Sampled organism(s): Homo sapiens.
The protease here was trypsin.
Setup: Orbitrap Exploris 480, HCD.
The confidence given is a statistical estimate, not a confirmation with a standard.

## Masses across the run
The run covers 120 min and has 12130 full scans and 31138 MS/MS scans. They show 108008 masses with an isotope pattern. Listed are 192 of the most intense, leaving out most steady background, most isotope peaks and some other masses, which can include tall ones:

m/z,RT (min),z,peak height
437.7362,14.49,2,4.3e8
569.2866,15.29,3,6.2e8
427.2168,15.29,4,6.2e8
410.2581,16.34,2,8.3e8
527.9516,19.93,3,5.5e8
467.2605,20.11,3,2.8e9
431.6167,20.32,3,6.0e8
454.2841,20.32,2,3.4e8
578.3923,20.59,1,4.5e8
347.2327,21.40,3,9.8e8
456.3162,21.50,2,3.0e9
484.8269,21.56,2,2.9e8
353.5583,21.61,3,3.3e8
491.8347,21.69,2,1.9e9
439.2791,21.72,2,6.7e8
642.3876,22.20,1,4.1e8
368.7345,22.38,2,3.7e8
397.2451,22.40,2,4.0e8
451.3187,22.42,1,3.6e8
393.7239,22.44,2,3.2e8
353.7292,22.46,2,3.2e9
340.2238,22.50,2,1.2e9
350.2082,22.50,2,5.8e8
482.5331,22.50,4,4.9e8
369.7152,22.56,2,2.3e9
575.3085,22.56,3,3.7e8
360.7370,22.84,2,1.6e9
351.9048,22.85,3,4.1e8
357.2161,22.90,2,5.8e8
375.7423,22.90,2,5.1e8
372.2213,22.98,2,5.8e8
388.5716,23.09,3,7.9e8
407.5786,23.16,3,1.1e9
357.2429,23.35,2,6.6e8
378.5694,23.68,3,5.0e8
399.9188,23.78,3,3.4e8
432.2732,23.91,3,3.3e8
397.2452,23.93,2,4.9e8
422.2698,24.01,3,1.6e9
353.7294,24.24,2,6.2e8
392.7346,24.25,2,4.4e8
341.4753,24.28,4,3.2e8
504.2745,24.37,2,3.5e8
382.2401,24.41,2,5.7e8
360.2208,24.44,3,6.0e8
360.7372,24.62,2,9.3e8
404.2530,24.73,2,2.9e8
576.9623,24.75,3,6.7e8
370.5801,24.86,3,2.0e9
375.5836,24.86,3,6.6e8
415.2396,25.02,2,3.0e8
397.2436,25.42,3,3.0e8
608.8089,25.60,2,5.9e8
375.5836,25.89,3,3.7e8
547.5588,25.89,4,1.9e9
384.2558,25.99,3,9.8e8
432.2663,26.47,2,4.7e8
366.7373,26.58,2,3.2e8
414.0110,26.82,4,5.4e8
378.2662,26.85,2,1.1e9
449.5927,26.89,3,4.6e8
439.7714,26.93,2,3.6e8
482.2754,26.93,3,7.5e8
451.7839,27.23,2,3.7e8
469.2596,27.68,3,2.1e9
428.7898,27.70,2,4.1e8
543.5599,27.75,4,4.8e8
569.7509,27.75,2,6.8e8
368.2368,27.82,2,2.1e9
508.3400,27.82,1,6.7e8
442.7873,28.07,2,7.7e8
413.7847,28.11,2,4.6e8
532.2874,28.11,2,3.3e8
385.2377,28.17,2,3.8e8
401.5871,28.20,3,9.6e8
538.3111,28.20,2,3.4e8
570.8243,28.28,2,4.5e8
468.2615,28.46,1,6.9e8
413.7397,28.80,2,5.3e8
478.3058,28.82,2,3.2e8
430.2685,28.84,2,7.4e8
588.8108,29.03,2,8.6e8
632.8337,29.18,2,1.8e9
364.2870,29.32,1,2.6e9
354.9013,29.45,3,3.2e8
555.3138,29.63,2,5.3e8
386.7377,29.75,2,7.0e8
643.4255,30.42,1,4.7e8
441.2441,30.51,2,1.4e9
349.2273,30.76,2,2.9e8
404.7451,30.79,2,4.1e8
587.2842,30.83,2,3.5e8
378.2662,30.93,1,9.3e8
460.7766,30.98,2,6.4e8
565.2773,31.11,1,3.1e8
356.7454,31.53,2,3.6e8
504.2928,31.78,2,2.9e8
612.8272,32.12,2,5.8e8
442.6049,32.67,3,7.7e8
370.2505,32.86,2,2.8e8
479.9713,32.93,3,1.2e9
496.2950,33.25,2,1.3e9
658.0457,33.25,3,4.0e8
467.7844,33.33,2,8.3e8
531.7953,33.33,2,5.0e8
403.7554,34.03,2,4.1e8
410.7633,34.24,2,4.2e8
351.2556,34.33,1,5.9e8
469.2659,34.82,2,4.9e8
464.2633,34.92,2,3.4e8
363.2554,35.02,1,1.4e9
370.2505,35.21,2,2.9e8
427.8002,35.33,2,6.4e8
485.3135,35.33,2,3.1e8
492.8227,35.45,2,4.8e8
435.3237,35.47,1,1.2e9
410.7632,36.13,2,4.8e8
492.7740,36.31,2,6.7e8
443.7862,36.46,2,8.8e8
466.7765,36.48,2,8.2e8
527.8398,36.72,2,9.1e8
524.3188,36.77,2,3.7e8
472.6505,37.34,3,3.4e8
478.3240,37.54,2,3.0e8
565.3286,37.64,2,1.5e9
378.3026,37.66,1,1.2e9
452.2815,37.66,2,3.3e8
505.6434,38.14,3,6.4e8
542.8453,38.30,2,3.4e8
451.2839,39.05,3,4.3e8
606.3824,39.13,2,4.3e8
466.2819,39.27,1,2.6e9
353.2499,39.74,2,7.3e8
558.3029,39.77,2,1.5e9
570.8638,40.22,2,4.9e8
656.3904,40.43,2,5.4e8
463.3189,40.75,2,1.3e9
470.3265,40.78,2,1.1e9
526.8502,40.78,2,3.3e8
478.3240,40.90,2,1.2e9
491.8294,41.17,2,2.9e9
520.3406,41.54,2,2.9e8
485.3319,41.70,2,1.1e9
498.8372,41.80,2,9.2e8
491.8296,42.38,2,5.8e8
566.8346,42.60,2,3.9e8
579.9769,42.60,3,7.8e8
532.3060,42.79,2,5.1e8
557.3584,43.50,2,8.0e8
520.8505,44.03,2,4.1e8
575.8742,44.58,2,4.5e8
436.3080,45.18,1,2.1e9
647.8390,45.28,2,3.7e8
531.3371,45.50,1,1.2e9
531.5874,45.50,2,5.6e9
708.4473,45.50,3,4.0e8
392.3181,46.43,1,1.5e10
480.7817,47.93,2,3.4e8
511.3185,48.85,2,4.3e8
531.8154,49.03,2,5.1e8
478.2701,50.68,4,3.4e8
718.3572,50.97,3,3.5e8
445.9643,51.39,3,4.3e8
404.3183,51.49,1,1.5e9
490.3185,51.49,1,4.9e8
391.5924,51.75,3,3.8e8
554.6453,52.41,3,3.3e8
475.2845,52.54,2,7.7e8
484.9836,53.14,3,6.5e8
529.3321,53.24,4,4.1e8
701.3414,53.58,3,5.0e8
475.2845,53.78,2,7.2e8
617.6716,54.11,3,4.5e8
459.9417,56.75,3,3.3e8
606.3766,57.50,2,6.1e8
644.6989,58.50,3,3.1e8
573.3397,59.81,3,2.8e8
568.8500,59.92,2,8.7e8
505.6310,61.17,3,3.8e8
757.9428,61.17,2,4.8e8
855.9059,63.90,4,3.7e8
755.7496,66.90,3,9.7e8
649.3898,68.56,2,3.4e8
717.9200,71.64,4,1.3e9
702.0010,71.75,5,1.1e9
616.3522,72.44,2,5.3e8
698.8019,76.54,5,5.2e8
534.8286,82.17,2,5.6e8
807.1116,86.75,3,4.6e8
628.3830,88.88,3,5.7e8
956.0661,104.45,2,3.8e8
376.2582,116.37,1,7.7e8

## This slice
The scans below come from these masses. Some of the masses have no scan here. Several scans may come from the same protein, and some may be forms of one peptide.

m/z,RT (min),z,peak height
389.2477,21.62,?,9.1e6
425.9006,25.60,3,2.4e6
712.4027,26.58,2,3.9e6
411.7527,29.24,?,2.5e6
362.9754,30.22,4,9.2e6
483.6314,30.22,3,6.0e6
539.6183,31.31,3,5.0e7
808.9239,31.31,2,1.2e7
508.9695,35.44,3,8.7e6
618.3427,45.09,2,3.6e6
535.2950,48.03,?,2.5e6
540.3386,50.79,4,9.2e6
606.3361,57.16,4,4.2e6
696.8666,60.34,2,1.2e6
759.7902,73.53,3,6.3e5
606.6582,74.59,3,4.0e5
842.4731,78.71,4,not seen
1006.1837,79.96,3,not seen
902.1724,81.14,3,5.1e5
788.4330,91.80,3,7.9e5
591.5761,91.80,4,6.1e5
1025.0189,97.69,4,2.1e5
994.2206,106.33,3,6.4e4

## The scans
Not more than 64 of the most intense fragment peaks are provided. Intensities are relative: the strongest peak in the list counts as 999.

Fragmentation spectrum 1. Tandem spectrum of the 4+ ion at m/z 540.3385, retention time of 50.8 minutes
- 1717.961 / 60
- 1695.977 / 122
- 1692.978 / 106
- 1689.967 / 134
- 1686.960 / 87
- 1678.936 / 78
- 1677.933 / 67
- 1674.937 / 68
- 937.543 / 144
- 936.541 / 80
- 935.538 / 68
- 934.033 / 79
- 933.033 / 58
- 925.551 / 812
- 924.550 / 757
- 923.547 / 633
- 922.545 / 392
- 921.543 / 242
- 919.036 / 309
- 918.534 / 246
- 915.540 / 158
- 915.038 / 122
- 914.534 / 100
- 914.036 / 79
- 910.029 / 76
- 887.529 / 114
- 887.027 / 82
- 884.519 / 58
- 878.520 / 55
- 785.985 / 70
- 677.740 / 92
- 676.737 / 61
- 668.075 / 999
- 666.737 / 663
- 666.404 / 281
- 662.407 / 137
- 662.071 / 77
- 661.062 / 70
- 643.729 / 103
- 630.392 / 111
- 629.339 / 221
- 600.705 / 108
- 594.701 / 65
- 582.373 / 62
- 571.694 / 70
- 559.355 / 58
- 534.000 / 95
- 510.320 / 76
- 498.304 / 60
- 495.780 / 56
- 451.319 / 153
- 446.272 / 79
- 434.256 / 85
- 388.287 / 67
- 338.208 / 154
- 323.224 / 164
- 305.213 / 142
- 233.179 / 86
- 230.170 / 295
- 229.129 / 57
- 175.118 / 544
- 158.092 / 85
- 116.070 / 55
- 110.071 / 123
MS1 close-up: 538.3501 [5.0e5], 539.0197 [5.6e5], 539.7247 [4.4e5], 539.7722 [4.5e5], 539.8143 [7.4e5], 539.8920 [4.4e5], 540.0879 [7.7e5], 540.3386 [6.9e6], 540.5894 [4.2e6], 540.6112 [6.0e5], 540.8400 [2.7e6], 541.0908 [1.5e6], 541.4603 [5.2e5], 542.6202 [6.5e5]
Identified fragments: {"y1": 175.118, "y4": 446.272, "y5": 559.355, "y6": 630.392, "y8²⁺": 582.373, "b1": 434.256, "b3²⁺": 498.304, "b5³⁺": 510.320, "b6³⁺": 534.000, "b7³⁺": 571.694, "b8³⁺": 600.705, "y1-NH3": 158.092, "y2-NH3": 229.129, "cleaved tag": 305.213}
Peptide: [TMTpro]-EK[TMTpro]ETK[TMTpro]ALSLAR
Confidence: high, 90%
Source protein: Myosin-11 (MYH11, P35749) (or a close relative)

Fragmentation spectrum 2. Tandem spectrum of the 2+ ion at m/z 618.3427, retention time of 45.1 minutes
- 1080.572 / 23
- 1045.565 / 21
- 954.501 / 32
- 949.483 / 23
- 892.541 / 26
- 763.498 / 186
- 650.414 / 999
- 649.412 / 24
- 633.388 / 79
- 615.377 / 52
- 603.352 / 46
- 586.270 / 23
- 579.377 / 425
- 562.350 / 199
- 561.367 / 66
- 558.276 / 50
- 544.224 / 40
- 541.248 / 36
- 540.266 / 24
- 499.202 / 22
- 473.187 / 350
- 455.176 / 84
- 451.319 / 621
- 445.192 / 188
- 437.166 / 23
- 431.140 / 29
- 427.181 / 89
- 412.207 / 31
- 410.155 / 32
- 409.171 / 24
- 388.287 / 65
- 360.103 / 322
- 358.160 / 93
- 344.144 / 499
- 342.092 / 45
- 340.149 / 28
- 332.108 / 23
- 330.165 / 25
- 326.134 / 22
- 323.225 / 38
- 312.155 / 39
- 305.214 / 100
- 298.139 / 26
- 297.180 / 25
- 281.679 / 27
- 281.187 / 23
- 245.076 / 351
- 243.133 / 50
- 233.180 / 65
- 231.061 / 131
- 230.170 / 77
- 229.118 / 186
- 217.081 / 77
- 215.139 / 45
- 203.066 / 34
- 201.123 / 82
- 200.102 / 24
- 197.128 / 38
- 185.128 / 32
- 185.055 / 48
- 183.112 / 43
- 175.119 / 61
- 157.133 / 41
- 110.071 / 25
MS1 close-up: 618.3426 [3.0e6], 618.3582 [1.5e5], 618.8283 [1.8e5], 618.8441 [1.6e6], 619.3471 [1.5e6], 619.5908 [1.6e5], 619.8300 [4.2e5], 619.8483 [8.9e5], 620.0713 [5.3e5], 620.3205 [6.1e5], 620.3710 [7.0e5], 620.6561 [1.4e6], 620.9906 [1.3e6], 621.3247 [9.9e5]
Identified fragments: {"y1": 451.319, "y2": 579.377, "y3": 650.414, "y4": 763.498, "y5": 892.541, "b2": 229.118, "b3": 344.144, "b4": 473.187, "b5": 586.270, "y2-H2O": 561.367, "y2-NH3": 562.350, "y3-NH3": 633.388, "b3-H2O": 326.134, "b4-H2O": 455.176, "a2": 201.123, "a4": 445.192, "a5": 558.276, "IA-CO internal": 157.133, "IA internal": 185.128, "AQ internal": 200.102, "DD-CO internal": 203.066, "EI-CO internal": 215.139, "DE-CO internal": 217.081, "DD internal": 231.061, "EI internal": 243.133, "DE internal": 245.076, "DEI-H2O internal": 340.149, "DDE-H2O internal": 342.092, "DEI internal": 358.160, "DDE internal": 360.103, "cleaved tag": 305.214}
Peptide: LDDEIAQK[TMTpro]
Confidence: very high, 99%
Source protein: Myosin-11 (MYH11, P35749)

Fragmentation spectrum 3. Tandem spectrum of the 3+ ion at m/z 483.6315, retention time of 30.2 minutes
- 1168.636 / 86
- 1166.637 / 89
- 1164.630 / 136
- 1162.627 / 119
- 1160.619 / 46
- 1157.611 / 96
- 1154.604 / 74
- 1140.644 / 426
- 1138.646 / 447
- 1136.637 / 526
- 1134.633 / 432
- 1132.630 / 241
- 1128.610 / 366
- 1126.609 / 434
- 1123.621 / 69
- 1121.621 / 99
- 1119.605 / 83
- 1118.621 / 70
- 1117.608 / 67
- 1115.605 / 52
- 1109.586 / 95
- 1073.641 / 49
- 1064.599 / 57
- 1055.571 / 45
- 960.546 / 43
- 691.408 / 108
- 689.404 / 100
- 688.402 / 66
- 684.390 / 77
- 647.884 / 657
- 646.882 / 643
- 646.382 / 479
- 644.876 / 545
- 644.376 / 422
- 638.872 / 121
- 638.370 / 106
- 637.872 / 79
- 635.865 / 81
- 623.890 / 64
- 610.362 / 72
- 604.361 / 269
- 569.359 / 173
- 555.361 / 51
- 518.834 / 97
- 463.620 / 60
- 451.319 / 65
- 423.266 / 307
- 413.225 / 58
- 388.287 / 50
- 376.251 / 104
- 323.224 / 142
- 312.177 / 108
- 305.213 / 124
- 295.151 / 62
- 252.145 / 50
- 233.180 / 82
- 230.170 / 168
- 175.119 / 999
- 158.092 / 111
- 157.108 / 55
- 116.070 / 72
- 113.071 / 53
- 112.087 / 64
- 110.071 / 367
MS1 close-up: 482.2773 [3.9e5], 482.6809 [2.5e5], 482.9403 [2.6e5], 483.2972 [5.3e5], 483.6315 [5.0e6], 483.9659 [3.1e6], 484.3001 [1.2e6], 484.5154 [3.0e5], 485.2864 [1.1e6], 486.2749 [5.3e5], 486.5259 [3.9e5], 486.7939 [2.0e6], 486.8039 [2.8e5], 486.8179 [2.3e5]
Identified fragments: {"y1": 175.119, "y2": 312.177, "y3": 413.225, "y4²⁺": 423.266, "y5": 960.546, "y6": 1073.641, "b1": 376.251, "b3": 604.361, "b4²⁺": 518.834, "b5²⁺": 569.359, "y1-H2O": 157.108, "y1-NH3": 158.092, "y2-NH3": 295.151, "imm H": 110.071, "imm R-NH3": 112.087, "cleaved tag": 305.213}
Peptide: [TMTpro]-ALDK[TMTpro]THR
Confidence: very high, 99%
Source protein: Myosin-11 (MYH11, P35749)

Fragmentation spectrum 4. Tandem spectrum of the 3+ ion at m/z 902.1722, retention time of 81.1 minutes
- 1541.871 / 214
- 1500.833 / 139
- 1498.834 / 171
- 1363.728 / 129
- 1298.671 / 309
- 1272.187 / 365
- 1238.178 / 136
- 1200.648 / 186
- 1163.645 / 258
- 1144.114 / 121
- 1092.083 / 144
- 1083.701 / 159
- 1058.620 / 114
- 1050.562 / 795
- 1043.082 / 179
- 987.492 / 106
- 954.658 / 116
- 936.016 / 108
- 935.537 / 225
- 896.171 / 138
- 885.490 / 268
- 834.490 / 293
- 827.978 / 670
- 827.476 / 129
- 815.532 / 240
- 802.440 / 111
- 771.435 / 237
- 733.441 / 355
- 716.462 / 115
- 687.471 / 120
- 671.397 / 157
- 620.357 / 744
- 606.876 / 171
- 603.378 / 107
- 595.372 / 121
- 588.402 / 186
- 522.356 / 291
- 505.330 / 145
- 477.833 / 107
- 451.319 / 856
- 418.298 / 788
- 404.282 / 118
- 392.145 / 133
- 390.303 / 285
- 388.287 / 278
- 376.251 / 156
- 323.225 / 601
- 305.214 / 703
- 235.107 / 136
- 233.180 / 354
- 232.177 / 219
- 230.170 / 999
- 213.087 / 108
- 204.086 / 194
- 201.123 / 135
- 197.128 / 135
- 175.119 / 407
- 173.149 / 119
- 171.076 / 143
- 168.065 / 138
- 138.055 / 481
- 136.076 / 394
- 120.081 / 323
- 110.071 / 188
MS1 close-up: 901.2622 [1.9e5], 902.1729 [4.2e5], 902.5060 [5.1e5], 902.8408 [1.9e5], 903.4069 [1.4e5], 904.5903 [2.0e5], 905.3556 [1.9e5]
Identified fragments: {"y1": 451.319, "y2": 522.356, "y3": 954.658, "y3²⁺": 477.833, "y4": 1083.701, "y5²⁺": 606.876, "y6²⁺": 671.397, "y8": 1541.871, "y8²⁺": 771.435, "y9²⁺": 827.978, "y10²⁺": 885.490, "y11²⁺": 936.016, "y13²⁺": 1043.082, "y15²⁺": 1144.114, "b1": 418.298, "b2": 505.330, "b3": 620.357, "b4": 733.441, "b5": 834.490, "b6": 935.537, "b7": 1050.562, "b8": 1163.645, "b10": 1363.728, "b14²⁺": 1092.083, "a1": 390.303, "prec-H2O³⁺": 896.171, "cleaved tag": 305.214}
Peptide: [TMTpro]-ISDLTTN[Deamidated]LAEEEEK[TMTpro]AK[TMTpro]
Confidence: very high, 99%
Source protein: Myosin-11 (MYH11, P35749)

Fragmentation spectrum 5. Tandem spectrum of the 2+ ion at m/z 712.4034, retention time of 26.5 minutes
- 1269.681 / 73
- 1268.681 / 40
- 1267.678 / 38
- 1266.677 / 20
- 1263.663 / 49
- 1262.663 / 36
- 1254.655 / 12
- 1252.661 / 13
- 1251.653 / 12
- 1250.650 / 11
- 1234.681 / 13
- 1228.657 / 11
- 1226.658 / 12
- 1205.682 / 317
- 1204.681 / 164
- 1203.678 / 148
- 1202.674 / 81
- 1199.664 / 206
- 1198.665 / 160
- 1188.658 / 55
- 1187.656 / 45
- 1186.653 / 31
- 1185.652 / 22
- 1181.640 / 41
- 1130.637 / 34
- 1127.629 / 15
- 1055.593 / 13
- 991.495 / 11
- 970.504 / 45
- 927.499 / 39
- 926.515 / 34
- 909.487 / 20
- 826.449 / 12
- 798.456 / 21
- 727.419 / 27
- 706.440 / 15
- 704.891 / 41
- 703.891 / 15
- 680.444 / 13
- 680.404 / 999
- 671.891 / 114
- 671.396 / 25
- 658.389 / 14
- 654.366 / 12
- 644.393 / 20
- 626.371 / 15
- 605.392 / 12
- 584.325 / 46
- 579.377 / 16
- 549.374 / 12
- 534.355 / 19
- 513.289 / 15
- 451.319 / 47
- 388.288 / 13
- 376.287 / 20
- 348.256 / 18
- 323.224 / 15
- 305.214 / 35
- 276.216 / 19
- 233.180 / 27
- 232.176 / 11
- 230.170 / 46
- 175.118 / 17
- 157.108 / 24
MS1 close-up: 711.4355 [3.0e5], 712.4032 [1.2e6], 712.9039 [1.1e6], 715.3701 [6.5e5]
Identified fragments: {"y1": 451.319, "y8": 1267.678, "b5": 654.366, "b7": 826.449, "y2-CH4SO": 534.355, "y3-CH4SO": 605.392, "y4-CH4SO": 706.440, "y8-NH3": 1250.650, "b8-CH4SO": 909.487, "a5": 626.371, "a7": 798.456, "prec-CH4SO²⁺": 680.404, "prec-NH3²⁺": 703.891, "cleaved tag": 305.214, "y8-NH3+i": 1251.653, "y8-NH3+2i": 1252.661, "y8+i": 1268.681}
Peptide: RQQQLTAM[Oxidation]K[TMTpro]
Confidence: low, 45%
Other contenders: other (low, 55%)
Source protein: Myosin-11 (MYH11, P35749) (or a close relative), if the peptide is right

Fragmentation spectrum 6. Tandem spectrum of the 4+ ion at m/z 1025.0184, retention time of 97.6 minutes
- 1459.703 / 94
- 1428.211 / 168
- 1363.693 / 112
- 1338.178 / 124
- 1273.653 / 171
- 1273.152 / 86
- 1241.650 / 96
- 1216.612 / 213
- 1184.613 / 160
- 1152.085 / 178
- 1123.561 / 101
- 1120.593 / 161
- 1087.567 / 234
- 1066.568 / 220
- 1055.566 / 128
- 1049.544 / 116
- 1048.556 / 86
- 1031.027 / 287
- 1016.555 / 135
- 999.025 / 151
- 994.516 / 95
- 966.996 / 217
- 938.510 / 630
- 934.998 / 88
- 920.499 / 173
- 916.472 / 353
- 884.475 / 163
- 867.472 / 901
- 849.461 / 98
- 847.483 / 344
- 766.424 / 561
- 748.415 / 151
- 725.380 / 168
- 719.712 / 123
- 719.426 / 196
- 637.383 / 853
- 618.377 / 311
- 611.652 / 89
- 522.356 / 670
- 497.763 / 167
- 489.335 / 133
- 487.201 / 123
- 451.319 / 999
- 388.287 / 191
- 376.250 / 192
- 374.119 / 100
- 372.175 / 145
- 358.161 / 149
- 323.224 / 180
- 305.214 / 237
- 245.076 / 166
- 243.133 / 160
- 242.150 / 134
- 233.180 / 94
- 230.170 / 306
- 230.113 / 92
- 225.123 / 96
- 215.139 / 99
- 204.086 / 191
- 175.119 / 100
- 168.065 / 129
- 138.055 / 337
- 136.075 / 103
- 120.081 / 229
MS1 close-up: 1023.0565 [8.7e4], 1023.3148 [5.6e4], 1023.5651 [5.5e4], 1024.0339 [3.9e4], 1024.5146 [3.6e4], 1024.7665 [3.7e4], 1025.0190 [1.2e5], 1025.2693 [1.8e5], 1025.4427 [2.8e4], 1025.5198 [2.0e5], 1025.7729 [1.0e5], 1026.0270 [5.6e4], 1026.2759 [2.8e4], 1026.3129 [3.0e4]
Identified fragments: {"y1": 451.319, "y2": 522.356, "y3": 637.383, "y4": 766.424, "y5": 867.472, "y6": 938.510, "y7": 1066.568, "b1": 376.250, "b2": 489.335, "b3": 618.377, "b4": 719.426, "b5": 847.483, "b6": 994.516, "b7": 1123.561, "b10²⁺": 916.472, "b11²⁺": 966.996, "b12²⁺": 1031.027, "b13²⁺": 1087.567, "b14²⁺": 1152.085, "b15²⁺": 1216.612, "b16²⁺": 1273.152, "b19²⁺": 1459.703, "y4-H2O": 748.415, "y5-H2O": 849.461, "y6-H2O": 920.499, "y7-H2O": 1048.556, "y7-NH3": 1049.544, "LE-CO internal": 215.139, "LE-H2O internal": 225.123, "TQ internal": 230.113, "QL internal": 242.150, "LE internal": 243.133, "ED internal": 245.076, "LED internal": 358.161, "LEE internal": 372.175, "EDE internal": 374.119, "ELED internal": 487.201, "cleaved tag": 305.214, "b16²⁺+i": 1273.653}
Peptide: [TMTpro]-ALETQM[Oxidation]EEM[Oxidation]K[TMTpro]TQLEELEDELQATEDAK[TMTpro]
Confidence: very high, 99%
Source protein: Myosin-11 (MYH11, P35749)

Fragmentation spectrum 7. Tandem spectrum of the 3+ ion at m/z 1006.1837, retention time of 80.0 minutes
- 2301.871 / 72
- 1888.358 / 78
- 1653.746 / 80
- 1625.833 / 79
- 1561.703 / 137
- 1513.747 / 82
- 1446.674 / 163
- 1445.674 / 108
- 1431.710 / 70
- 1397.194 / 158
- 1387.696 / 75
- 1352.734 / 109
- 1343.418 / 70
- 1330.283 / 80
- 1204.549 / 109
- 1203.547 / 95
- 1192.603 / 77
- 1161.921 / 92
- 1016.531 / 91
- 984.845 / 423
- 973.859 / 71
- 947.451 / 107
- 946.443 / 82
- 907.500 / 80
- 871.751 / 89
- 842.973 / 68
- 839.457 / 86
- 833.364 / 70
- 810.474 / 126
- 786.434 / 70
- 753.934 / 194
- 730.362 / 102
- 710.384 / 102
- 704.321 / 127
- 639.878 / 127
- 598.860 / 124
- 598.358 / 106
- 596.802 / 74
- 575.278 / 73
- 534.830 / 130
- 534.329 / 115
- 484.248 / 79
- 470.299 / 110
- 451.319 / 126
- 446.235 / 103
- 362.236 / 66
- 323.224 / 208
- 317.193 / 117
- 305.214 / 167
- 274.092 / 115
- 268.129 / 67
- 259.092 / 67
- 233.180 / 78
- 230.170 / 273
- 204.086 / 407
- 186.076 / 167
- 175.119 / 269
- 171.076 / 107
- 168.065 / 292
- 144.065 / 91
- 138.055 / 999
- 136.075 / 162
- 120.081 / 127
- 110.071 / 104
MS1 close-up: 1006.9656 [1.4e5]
Identified fragments: {"y1": 175.119, "y3": 317.193, "y4": 446.235, "y5": 575.278, "y6": 704.321, "y7": 833.364, "y8": 946.443, "y10": 1203.547, "y12": 1445.674, "b3²⁺": 470.299, "b4²⁺": 534.329, "b5²⁺": 598.358, "cleaved tag": 305.214, "b4²⁺+i": 534.830, "b5²⁺+i": 598.860, "y8+i": 947.451, "y10+i": 1204.549, "y12+i": 1446.674}
Peptide: [TMTpro]-K[TMTpro]MAQQM[Oxidation]LDLEEQLEEEEAAR with an M+1 precursor
Confidence: moderate, 75%
Other contenders: [TMTpro]-K[TMTpro]MAQQ[Deamidated]M[Oxidation]LDLEEQLEEEEAAR (very low, 15%); [TMTpro]-K[TMTpro]MAQ[Deamidated]QM[Oxidation]LDLEEQLEEEEAAR (very low, 5%)
Deamidation and a 13C precursor both add about 1 Da.
Source protein: Myosin-11 (MYH11, P35749)

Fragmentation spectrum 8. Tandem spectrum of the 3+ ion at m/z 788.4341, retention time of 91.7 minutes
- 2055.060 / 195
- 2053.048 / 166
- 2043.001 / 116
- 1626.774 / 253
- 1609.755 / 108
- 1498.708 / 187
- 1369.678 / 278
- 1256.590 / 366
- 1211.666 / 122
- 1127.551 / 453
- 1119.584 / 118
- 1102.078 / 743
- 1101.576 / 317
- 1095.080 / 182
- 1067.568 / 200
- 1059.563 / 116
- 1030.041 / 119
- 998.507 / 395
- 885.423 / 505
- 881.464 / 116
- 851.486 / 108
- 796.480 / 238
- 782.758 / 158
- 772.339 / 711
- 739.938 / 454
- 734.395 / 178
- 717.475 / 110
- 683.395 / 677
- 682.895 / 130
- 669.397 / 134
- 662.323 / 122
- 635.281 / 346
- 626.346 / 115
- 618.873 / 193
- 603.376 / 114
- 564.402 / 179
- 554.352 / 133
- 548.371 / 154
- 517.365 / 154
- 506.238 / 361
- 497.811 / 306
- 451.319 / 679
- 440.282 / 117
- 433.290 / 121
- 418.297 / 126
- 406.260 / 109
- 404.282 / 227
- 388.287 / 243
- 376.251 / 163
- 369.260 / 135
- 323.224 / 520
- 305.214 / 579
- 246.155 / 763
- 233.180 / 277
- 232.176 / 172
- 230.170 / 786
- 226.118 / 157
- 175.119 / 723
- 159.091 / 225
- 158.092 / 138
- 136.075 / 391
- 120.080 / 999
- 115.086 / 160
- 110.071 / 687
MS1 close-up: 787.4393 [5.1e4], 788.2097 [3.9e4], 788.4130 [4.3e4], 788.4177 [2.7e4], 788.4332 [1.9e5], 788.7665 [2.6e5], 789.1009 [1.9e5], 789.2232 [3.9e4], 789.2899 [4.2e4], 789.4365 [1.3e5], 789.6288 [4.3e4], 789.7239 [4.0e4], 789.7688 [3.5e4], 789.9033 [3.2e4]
Identified fragments: {"y1": 175.119, "y2": 246.155, "y4": 506.238, "y5": 635.281, "y6": 772.339, "y7": 885.423, "y8": 998.507, "y9": 1127.551, "y10": 1256.590, "y11": 1369.678, "y12": 1498.708, "y13": 1626.774, "b1²⁺": 369.260, "b2²⁺": 433.290, "b3²⁺": 497.811, "b4²⁺": 554.352, "b5²⁺": 618.873, "b6²⁺": 683.395, "b7²⁺": 739.938, "b8²⁺": 796.480, "b12²⁺": 1059.563, "b13²⁺": 1095.080, "y1-NH3": 158.092, "y13-NH3": 1609.755, "prec-NH3³⁺": 782.758, "imm H": 110.071, "cleaved tag": 305.214}
Peptide: [TMTpro]-K[TMTpro]QELEEILHEMEAR
Confidence: very high, 99%
Source protein: Myosin-11 (MYH11, P35749)

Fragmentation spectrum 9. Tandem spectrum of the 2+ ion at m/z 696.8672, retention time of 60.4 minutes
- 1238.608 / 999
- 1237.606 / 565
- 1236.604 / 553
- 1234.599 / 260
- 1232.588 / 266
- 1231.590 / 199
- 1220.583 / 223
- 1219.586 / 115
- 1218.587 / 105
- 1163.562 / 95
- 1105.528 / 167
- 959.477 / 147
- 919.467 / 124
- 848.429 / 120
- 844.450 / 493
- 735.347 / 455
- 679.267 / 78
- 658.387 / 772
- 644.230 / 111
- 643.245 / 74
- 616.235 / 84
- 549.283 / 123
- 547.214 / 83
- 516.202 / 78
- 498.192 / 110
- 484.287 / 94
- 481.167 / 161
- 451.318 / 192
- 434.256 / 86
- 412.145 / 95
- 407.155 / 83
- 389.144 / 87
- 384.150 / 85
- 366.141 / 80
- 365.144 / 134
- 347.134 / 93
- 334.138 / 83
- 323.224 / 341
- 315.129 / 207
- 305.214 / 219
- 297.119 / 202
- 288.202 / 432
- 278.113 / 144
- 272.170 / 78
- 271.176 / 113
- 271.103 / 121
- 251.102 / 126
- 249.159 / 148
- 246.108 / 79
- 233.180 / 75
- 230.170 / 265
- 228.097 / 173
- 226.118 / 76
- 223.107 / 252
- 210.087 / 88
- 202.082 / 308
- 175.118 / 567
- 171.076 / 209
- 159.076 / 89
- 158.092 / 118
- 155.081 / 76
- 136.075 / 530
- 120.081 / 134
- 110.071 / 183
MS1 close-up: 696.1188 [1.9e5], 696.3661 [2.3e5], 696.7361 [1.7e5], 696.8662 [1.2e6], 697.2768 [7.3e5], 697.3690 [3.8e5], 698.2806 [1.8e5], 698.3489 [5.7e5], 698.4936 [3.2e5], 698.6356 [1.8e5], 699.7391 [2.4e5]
Identified fragments: {"y1": 175.118, "y2": 288.202, "y6": 658.387, "y8": 844.450, "y9": 959.477, "b1": 434.256, "b2": 549.283, "b4": 735.347, "b5": 848.429, "b6": 919.467, "b8": 1105.528, "y1-NH3": 158.092, "y2-NH3": 271.176, "cleaved tag": 305.214}
Peptide: [TMTpro]-EN[Deamidated]ADLAGELR
Confidence: very high, 99%
Source protein: Myosin-11 (MYH11, P35749)

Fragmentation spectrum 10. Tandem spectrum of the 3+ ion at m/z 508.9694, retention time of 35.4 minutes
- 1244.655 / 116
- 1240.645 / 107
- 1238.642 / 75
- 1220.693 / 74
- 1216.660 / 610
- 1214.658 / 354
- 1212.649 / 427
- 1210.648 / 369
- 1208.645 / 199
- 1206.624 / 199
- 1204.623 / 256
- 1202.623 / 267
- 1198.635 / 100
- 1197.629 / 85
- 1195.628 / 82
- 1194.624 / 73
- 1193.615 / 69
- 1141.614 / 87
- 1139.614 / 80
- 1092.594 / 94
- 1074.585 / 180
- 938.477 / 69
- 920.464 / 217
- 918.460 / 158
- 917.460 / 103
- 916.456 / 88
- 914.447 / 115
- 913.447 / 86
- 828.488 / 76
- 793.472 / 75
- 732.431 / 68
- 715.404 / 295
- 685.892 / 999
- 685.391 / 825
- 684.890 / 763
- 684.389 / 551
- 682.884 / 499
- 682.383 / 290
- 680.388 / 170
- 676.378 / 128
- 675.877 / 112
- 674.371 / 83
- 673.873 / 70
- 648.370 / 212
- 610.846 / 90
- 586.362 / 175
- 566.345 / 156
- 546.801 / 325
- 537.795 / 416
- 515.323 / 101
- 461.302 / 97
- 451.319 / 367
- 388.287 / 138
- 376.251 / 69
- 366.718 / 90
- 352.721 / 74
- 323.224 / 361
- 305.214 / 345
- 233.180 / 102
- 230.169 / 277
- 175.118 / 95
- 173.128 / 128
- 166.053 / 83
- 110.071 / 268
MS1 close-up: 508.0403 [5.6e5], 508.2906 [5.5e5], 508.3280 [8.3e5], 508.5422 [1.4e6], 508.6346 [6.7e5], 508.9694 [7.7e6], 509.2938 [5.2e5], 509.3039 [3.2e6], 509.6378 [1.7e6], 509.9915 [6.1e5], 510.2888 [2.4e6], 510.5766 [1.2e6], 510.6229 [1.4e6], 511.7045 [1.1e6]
Identified fragments: {"y1": 451.319, "y2": 566.345, "y3": 680.388, "y4": 793.472, "b1": 376.251, "b4": 732.431, "b4²⁺": 366.718, "b7": 1074.585, "b7²⁺": 537.795, "b2-NH3": 515.323, "b3-NH3": 586.362, "b4-NH3": 715.404, "b5-NH3": 828.488, "cleaved tag": 305.214}
Peptide: [TMTpro]-ARAELNDK[TMTpro]
Confidence: very high, 99%
Source protein: Myosin-11 (MYH11, P35749)

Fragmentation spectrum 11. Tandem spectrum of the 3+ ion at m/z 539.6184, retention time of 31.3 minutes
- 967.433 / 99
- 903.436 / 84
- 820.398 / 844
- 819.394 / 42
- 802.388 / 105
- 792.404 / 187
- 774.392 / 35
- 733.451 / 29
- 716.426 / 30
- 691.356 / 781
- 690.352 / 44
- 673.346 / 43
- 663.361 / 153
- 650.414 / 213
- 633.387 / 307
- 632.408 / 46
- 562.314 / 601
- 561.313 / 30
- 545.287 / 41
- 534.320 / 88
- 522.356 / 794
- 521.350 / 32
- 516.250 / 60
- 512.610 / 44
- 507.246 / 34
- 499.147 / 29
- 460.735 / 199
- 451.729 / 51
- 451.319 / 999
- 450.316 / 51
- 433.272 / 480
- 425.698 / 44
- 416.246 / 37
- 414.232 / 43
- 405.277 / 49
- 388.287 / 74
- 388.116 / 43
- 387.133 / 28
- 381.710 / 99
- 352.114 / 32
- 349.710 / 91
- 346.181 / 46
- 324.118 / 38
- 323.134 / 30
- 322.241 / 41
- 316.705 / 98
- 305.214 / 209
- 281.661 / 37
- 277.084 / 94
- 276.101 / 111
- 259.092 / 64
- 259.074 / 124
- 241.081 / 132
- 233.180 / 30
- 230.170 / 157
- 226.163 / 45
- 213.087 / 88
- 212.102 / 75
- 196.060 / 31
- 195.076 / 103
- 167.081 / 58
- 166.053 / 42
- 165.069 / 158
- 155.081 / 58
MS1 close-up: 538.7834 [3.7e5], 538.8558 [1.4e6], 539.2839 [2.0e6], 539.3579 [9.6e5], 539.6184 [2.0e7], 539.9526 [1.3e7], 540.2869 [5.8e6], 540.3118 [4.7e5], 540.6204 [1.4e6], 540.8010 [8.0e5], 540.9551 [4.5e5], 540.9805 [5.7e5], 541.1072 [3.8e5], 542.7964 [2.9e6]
Identified fragments: {"y1": 451.319, "y1²⁺": 226.163, "y2": 522.356, "y3": 650.414, "b1": 433.272, "b2": 562.314, "b3": 691.356, "b4": 820.398, "b5": 967.433, "y3-H2O": 632.408, "y3-NH3": 633.387, "y4-CH4SO": 733.451, "b2-NH3": 545.287, "b3-H2O": 673.346, "b4-H2O": 802.388, "b5-CH4SO": 903.436, "a1": 405.277, "a2": 534.320, "a3": 663.361, "a4": 792.404, "EE-H2O internal": 241.081, "EM[Oxidation]-H2O internal": 259.074, "EE internal": 259.092, "M[Oxidation]Q internal": 276.101, "EM[Oxidation] internal": 277.084, "cleaved tag": 305.214}
Peptide: [TMTpro]-QEEEM[Oxidation]QAK[TMTpro]
Confidence: very high, 99%
Source protein: Myosin-11 (MYH11, P35749)

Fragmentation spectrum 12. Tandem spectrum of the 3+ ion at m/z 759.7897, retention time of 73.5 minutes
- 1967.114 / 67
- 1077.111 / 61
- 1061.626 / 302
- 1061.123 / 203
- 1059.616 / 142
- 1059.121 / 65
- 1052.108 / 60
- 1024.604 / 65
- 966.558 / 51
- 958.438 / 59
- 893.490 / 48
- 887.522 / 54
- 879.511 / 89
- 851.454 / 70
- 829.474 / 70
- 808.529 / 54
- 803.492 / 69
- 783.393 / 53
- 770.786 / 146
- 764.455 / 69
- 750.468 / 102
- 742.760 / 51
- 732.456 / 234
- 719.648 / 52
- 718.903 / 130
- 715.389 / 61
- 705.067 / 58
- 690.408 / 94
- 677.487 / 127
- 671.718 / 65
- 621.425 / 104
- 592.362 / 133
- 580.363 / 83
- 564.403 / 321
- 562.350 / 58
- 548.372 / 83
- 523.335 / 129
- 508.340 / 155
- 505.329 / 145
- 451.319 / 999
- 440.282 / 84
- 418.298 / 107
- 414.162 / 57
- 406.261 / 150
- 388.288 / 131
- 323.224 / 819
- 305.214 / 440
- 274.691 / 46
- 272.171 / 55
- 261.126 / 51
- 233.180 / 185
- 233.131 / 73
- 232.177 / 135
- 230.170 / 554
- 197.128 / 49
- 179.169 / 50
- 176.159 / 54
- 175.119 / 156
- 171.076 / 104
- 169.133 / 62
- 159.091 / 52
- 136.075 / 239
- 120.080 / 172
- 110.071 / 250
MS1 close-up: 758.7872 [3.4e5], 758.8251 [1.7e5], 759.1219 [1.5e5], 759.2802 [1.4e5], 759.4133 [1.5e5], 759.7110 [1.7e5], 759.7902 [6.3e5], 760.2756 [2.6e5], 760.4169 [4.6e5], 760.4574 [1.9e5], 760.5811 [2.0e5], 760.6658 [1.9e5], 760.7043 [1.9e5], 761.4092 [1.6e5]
Identified fragments: {"y1": 451.319, "y2": 508.340, "y3": 621.425, "y4": 750.468, "y5": 879.511, "b1": 406.261, "b2": 505.329, "b3": 562.350, "b4": 690.408, "b5": 803.492, "b6": 966.558, "b8²⁺": 764.455, "y4-H2O": 732.456, "imm Y": 136.075, "cleaved tag": 305.214}
Peptide: [TMTpro]-TVGQLYK[TMTpro]EQ[Deamidated]LGK[TMTpro]
Confidence: very high, 99%
Source protein: Myosin-11 (MYH11, P35749)

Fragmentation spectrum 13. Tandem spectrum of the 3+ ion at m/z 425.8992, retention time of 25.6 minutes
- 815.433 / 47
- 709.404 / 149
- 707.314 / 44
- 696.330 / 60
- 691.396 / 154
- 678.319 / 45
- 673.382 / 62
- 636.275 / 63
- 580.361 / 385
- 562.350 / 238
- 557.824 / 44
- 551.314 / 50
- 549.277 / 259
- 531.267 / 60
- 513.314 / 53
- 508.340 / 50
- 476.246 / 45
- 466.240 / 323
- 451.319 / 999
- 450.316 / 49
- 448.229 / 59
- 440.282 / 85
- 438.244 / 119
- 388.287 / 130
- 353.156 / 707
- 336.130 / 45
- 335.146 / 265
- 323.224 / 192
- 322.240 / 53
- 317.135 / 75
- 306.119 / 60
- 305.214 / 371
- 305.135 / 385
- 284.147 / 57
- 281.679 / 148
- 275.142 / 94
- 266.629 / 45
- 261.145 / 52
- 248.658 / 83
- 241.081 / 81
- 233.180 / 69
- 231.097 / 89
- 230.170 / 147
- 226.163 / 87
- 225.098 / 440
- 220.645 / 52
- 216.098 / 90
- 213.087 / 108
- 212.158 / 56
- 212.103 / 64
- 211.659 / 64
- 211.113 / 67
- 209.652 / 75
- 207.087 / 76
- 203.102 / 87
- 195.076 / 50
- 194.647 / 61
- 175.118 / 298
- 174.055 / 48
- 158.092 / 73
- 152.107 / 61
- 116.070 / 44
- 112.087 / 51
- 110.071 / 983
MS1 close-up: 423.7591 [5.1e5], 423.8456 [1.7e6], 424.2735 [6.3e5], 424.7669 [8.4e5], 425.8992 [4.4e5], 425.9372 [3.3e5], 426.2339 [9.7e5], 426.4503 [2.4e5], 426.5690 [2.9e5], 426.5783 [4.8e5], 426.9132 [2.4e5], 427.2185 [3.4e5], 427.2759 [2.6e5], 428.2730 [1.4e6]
Identified fragments: {"y1": 451.319, "y1²⁺": 226.163, "y2": 580.361, "y3": 709.404, "b2": 225.098, "b3": 353.156, "b4": 466.240, "b5²⁺": 284.147, "b6": 696.330, "y2-H2O": 562.350, "y2-H2O²⁺": 281.679, "y3-H2O": 691.396, "b2-H2O": 207.087, "b3-H2O": 335.146, "b3-NH3": 336.130, "b4-H2O": 448.229, "b5-H2O": 549.277, "b5-H2O²⁺": 275.142, "b6-H2O": 678.319, "a4": 438.244, "TE-CO internal": 203.102, "TE-H2O internal": 213.087, "SQ internal": 216.098, "TE internal": 231.097, "imm H": 110.071, "cleaved tag": 305.214}
Peptide: HSQLTEEK[TMTpro]
Confidence: very high, 99%
Source protein: Myosin-11 (MYH11, P35749)

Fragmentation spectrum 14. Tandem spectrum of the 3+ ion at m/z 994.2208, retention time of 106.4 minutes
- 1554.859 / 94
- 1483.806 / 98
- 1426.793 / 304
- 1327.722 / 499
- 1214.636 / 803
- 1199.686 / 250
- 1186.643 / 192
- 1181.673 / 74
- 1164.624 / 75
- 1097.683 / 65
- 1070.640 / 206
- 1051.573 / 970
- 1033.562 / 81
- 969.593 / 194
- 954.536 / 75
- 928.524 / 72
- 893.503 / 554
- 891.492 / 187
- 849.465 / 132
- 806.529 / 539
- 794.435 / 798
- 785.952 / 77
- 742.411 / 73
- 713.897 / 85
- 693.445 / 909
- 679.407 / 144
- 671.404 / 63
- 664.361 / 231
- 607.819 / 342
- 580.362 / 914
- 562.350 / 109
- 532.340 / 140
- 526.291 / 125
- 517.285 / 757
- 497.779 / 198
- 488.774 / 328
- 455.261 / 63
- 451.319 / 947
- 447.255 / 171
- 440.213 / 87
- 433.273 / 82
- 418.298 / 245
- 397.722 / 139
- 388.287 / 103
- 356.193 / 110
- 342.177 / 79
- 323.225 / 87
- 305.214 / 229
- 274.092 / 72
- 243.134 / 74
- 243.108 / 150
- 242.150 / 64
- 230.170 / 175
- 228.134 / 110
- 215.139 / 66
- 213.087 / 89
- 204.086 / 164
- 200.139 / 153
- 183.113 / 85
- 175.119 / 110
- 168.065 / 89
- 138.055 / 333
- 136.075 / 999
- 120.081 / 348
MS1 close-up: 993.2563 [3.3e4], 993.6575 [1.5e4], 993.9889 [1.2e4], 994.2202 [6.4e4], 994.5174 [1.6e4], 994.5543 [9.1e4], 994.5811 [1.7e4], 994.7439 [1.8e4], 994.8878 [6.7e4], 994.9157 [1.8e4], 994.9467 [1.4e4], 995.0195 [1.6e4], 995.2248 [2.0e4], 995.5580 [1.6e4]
Identified fragments: {"y1": 451.319, "y2": 580.362, "y3": 693.445, "y4": 806.529, "y5": 969.593, "y6": 1070.640, "y7": 1199.686, "b1": 418.298, "b2": 532.340, "b3": 679.407, "b4": 794.435, "b5": 893.503, "b7": 1051.573, "b8": 1214.636, "b9": 1327.722, "b10": 1426.793, "b11": 1483.806, "b12": 1554.859, "y2-H2O": 562.350, "y7-H2O": 1181.673, "b7-H2O": 1033.562, "a8": 1186.643, "NI-CO internal": 200.139, "IE-CO internal": 215.139, "NI internal": 228.134, "GAN internal": 243.108, "IE internal": 243.134, "VGAN internal": 342.177, "GANI internal": 356.193, "imm F": 120.081, "imm Y": 136.075, "cleaved tag": 305.214}
Peptide: [TMTpro]-INFDVTGYIVGANIETYLLEK[TMTpro]
Confidence: very high, 99%
Source protein: Myosin-11 (MYH11, P35749) (or a close relative)

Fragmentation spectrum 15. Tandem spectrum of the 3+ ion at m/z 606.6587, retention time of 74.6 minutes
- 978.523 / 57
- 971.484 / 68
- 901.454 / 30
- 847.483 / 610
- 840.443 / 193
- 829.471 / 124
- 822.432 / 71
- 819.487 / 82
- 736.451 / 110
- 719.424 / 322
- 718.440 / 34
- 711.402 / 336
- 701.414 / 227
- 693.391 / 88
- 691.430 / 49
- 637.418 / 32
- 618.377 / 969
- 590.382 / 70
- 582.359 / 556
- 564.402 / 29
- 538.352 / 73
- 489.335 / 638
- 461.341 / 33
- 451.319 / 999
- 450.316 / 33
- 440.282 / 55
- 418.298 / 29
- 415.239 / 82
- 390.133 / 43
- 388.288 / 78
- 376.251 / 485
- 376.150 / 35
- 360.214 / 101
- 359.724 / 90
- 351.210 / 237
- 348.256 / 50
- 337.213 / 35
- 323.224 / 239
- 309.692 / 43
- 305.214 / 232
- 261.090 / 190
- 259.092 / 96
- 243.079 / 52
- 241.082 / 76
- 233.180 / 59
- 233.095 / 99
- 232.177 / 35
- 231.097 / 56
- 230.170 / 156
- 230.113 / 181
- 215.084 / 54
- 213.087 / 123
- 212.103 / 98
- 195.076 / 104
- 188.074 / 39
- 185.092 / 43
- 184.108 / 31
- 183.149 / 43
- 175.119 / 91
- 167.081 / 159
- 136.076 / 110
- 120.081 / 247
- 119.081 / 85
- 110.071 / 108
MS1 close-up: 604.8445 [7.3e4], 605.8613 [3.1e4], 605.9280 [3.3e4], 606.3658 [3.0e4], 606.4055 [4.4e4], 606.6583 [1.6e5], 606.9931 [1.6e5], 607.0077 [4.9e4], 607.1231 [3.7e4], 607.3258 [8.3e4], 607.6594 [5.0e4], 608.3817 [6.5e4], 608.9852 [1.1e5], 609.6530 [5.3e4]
Against scan 6, this peptide measures about 2279.09 Da lighter. Recurring here: that scan's b1, b2, b3, b4, b5 and y1.
Identified fragments: {"y1": 451.319, "y2": 582.359, "y3": 711.402, "y4": 840.443, "y5": 971.484, "b1": 376.251, "b2": 489.335, "b3": 618.377, "b4": 719.424, "b5": 847.483, "b6": 978.523, "y3-H2O": 693.391, "y4-H2O": 822.432, "b4-H2O": 701.414, "b5-H2O": 829.471, "a1": 348.256, "a2": 461.341, "a3": 590.382, "a4": 691.430, "a5": 819.487, "TQ-H2O internal": 212.103, "ET-H2O internal": 213.087, "TQ internal": 230.113, "ET internal": 231.097, "ME-CO internal": 233.095, "EE-H2O internal": 241.082, "ME-H2O internal": 243.079, "EE internal": 259.092, "ME internal": 261.090, "MEE internal": 390.133, "cleaved tag": 305.214}
Peptide: [TMTpro]-ALETQMEEMK[TMTpro]
Confidence: very high, 99%
Source protein: Myosin-11 (MYH11, P35749)

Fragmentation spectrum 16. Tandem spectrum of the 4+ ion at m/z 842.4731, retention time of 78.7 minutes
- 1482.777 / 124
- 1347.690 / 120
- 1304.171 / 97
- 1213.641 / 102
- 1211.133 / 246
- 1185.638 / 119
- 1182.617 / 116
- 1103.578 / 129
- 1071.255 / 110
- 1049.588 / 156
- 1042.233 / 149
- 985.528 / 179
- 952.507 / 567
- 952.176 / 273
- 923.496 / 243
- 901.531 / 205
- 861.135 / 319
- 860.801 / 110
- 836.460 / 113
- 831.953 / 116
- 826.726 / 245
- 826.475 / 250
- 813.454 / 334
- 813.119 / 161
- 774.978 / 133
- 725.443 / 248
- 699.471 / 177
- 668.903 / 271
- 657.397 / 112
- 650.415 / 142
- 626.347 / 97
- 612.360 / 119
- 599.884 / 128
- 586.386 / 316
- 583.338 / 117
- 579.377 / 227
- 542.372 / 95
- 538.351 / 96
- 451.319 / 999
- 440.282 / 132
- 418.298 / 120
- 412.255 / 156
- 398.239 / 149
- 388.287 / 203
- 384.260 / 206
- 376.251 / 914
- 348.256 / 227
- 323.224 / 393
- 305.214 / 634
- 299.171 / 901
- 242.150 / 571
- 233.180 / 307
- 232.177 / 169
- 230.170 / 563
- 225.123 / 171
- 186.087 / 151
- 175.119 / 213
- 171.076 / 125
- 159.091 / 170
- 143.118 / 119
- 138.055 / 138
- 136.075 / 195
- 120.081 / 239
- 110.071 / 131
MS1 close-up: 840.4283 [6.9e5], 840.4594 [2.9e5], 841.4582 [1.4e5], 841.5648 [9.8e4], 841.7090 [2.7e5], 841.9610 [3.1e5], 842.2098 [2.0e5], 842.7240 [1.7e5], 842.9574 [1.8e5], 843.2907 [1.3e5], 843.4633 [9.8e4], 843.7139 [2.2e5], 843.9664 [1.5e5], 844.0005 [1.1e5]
Identified fragments: {"y1": 451.319, "y2": 538.351, "y4²⁺": 542.372, "y5²⁺": 599.884, "y6²⁺": 657.397, "y9²⁺": 836.460, "b5²⁺": 612.360, "b6²⁺": 668.903, "b7²⁺": 725.443, "b8²⁺": 774.978, "prec-CH4SO⁴⁺": 826.475, "cleaved tag": 305.214, "prec-CH4SO⁴⁺+i": 826.726}
Peptide: [TMTpro]-K[TMTpro]LEDEILVM[Oxidation]DDQN[Deamidated]N[Deamidated]K[TMTpro]LSK[TMTpro]
Confidence: high, 90%
Other contenders: [TMTpro]-LK[TMTpro]EDEILVM[Oxidation]DDQN[Deamidated]N[Deamidated]K[TMTpro]LSK[TMTpro] (very low, 5%)
These differ by one swap of neighbours.
Source protein: Myosin-11 (MYH11, P35749)

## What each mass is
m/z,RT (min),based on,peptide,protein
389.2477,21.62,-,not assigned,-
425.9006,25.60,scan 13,HSQLTEEK[TMTpro],MYH11
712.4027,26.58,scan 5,RQQQLTAM[Oxidation]K[TMTpro] (only a guess),"MYH11 (or a close relative), if the peptide is right"
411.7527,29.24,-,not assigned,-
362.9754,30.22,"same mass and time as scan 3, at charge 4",[TMTpro]-ALDK[TMTpro]THR,MYH11
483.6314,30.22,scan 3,[TMTpro]-ALDK[TMTpro]THR,MYH11
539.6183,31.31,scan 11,[TMTpro]-QEEEM[Oxidation]QAK[TMTpro],MYH11
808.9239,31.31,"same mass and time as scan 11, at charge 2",[TMTpro]-QEEEM[Oxidation]QAK[TMTpro],MYH11
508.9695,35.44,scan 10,[TMTpro]-ARAELNDK[TMTpro],MYH11
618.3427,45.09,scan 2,LDDEIAQK[TMTpro],MYH11
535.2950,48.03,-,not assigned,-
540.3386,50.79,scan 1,[TMTpro]-EK[TMTpro]ETK[TMTpro]ALSLAR,MYH11 (or a close relative)
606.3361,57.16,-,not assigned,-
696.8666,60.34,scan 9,[TMTpro]-EN[Deamidated]ADLAGELR,MYH11
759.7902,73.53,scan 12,[TMTpro]-TVGQLYK[TMTpro]EQ[Deamidated]LGK[TMTpro],MYH11
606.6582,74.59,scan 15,[TMTpro]-ALETQMEEMK[TMTpro],MYH11
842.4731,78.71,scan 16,[TMTpro]-K[TMTpro]LEDEILVM[Oxidation]DDQN[Deamidated]N[Deamidated]K[TMTpro]LSK[TMTpro],MYH11
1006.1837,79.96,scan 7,[TMTpro]-K[TMTpro]MAQQM[Oxidation]LDLEEQLEEEEAAR with an M+1 precursor (uncertain),MYH11
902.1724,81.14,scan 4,[TMTpro]-ISDLTTN[Deamidated]LAEEEEK[TMTpro]AK[TMTpro],MYH11
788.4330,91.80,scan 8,[TMTpro]-K[TMTpro]QELEEILHEMEAR,MYH11
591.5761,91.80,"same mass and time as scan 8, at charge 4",[TMTpro]-K[TMTpro]QELEEILHEMEAR,MYH11
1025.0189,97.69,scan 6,[TMTpro]-ALETQM[Oxidation]EEM[Oxidation]K[TMTpro]TQLEELEDELQATEDAK[TMTpro],MYH11
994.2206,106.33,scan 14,[TMTpro]-INFDVTGYIVGANIETYLLEK[TMTpro],MYH11 (or a close relative)

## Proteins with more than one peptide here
- Scans 1, 2, 3, 4, 6, 7, 8, 9, 10, 11, 12, 13, 14, 15 and 16: 15 peptides of Myosin-11 (MYH11, P35749). These scans cover residues 248-268, 443-449, 652-663, 850-857, 882-889, 917-930, 947-966, 982-999, 1008-1023, 1099-1106, 1232-1241, 1274-1281, 1480-1490 and 1536-1562 of its 1972 residues. 2 of the peptides could also come from a close relative. Scan 5 may belong here too.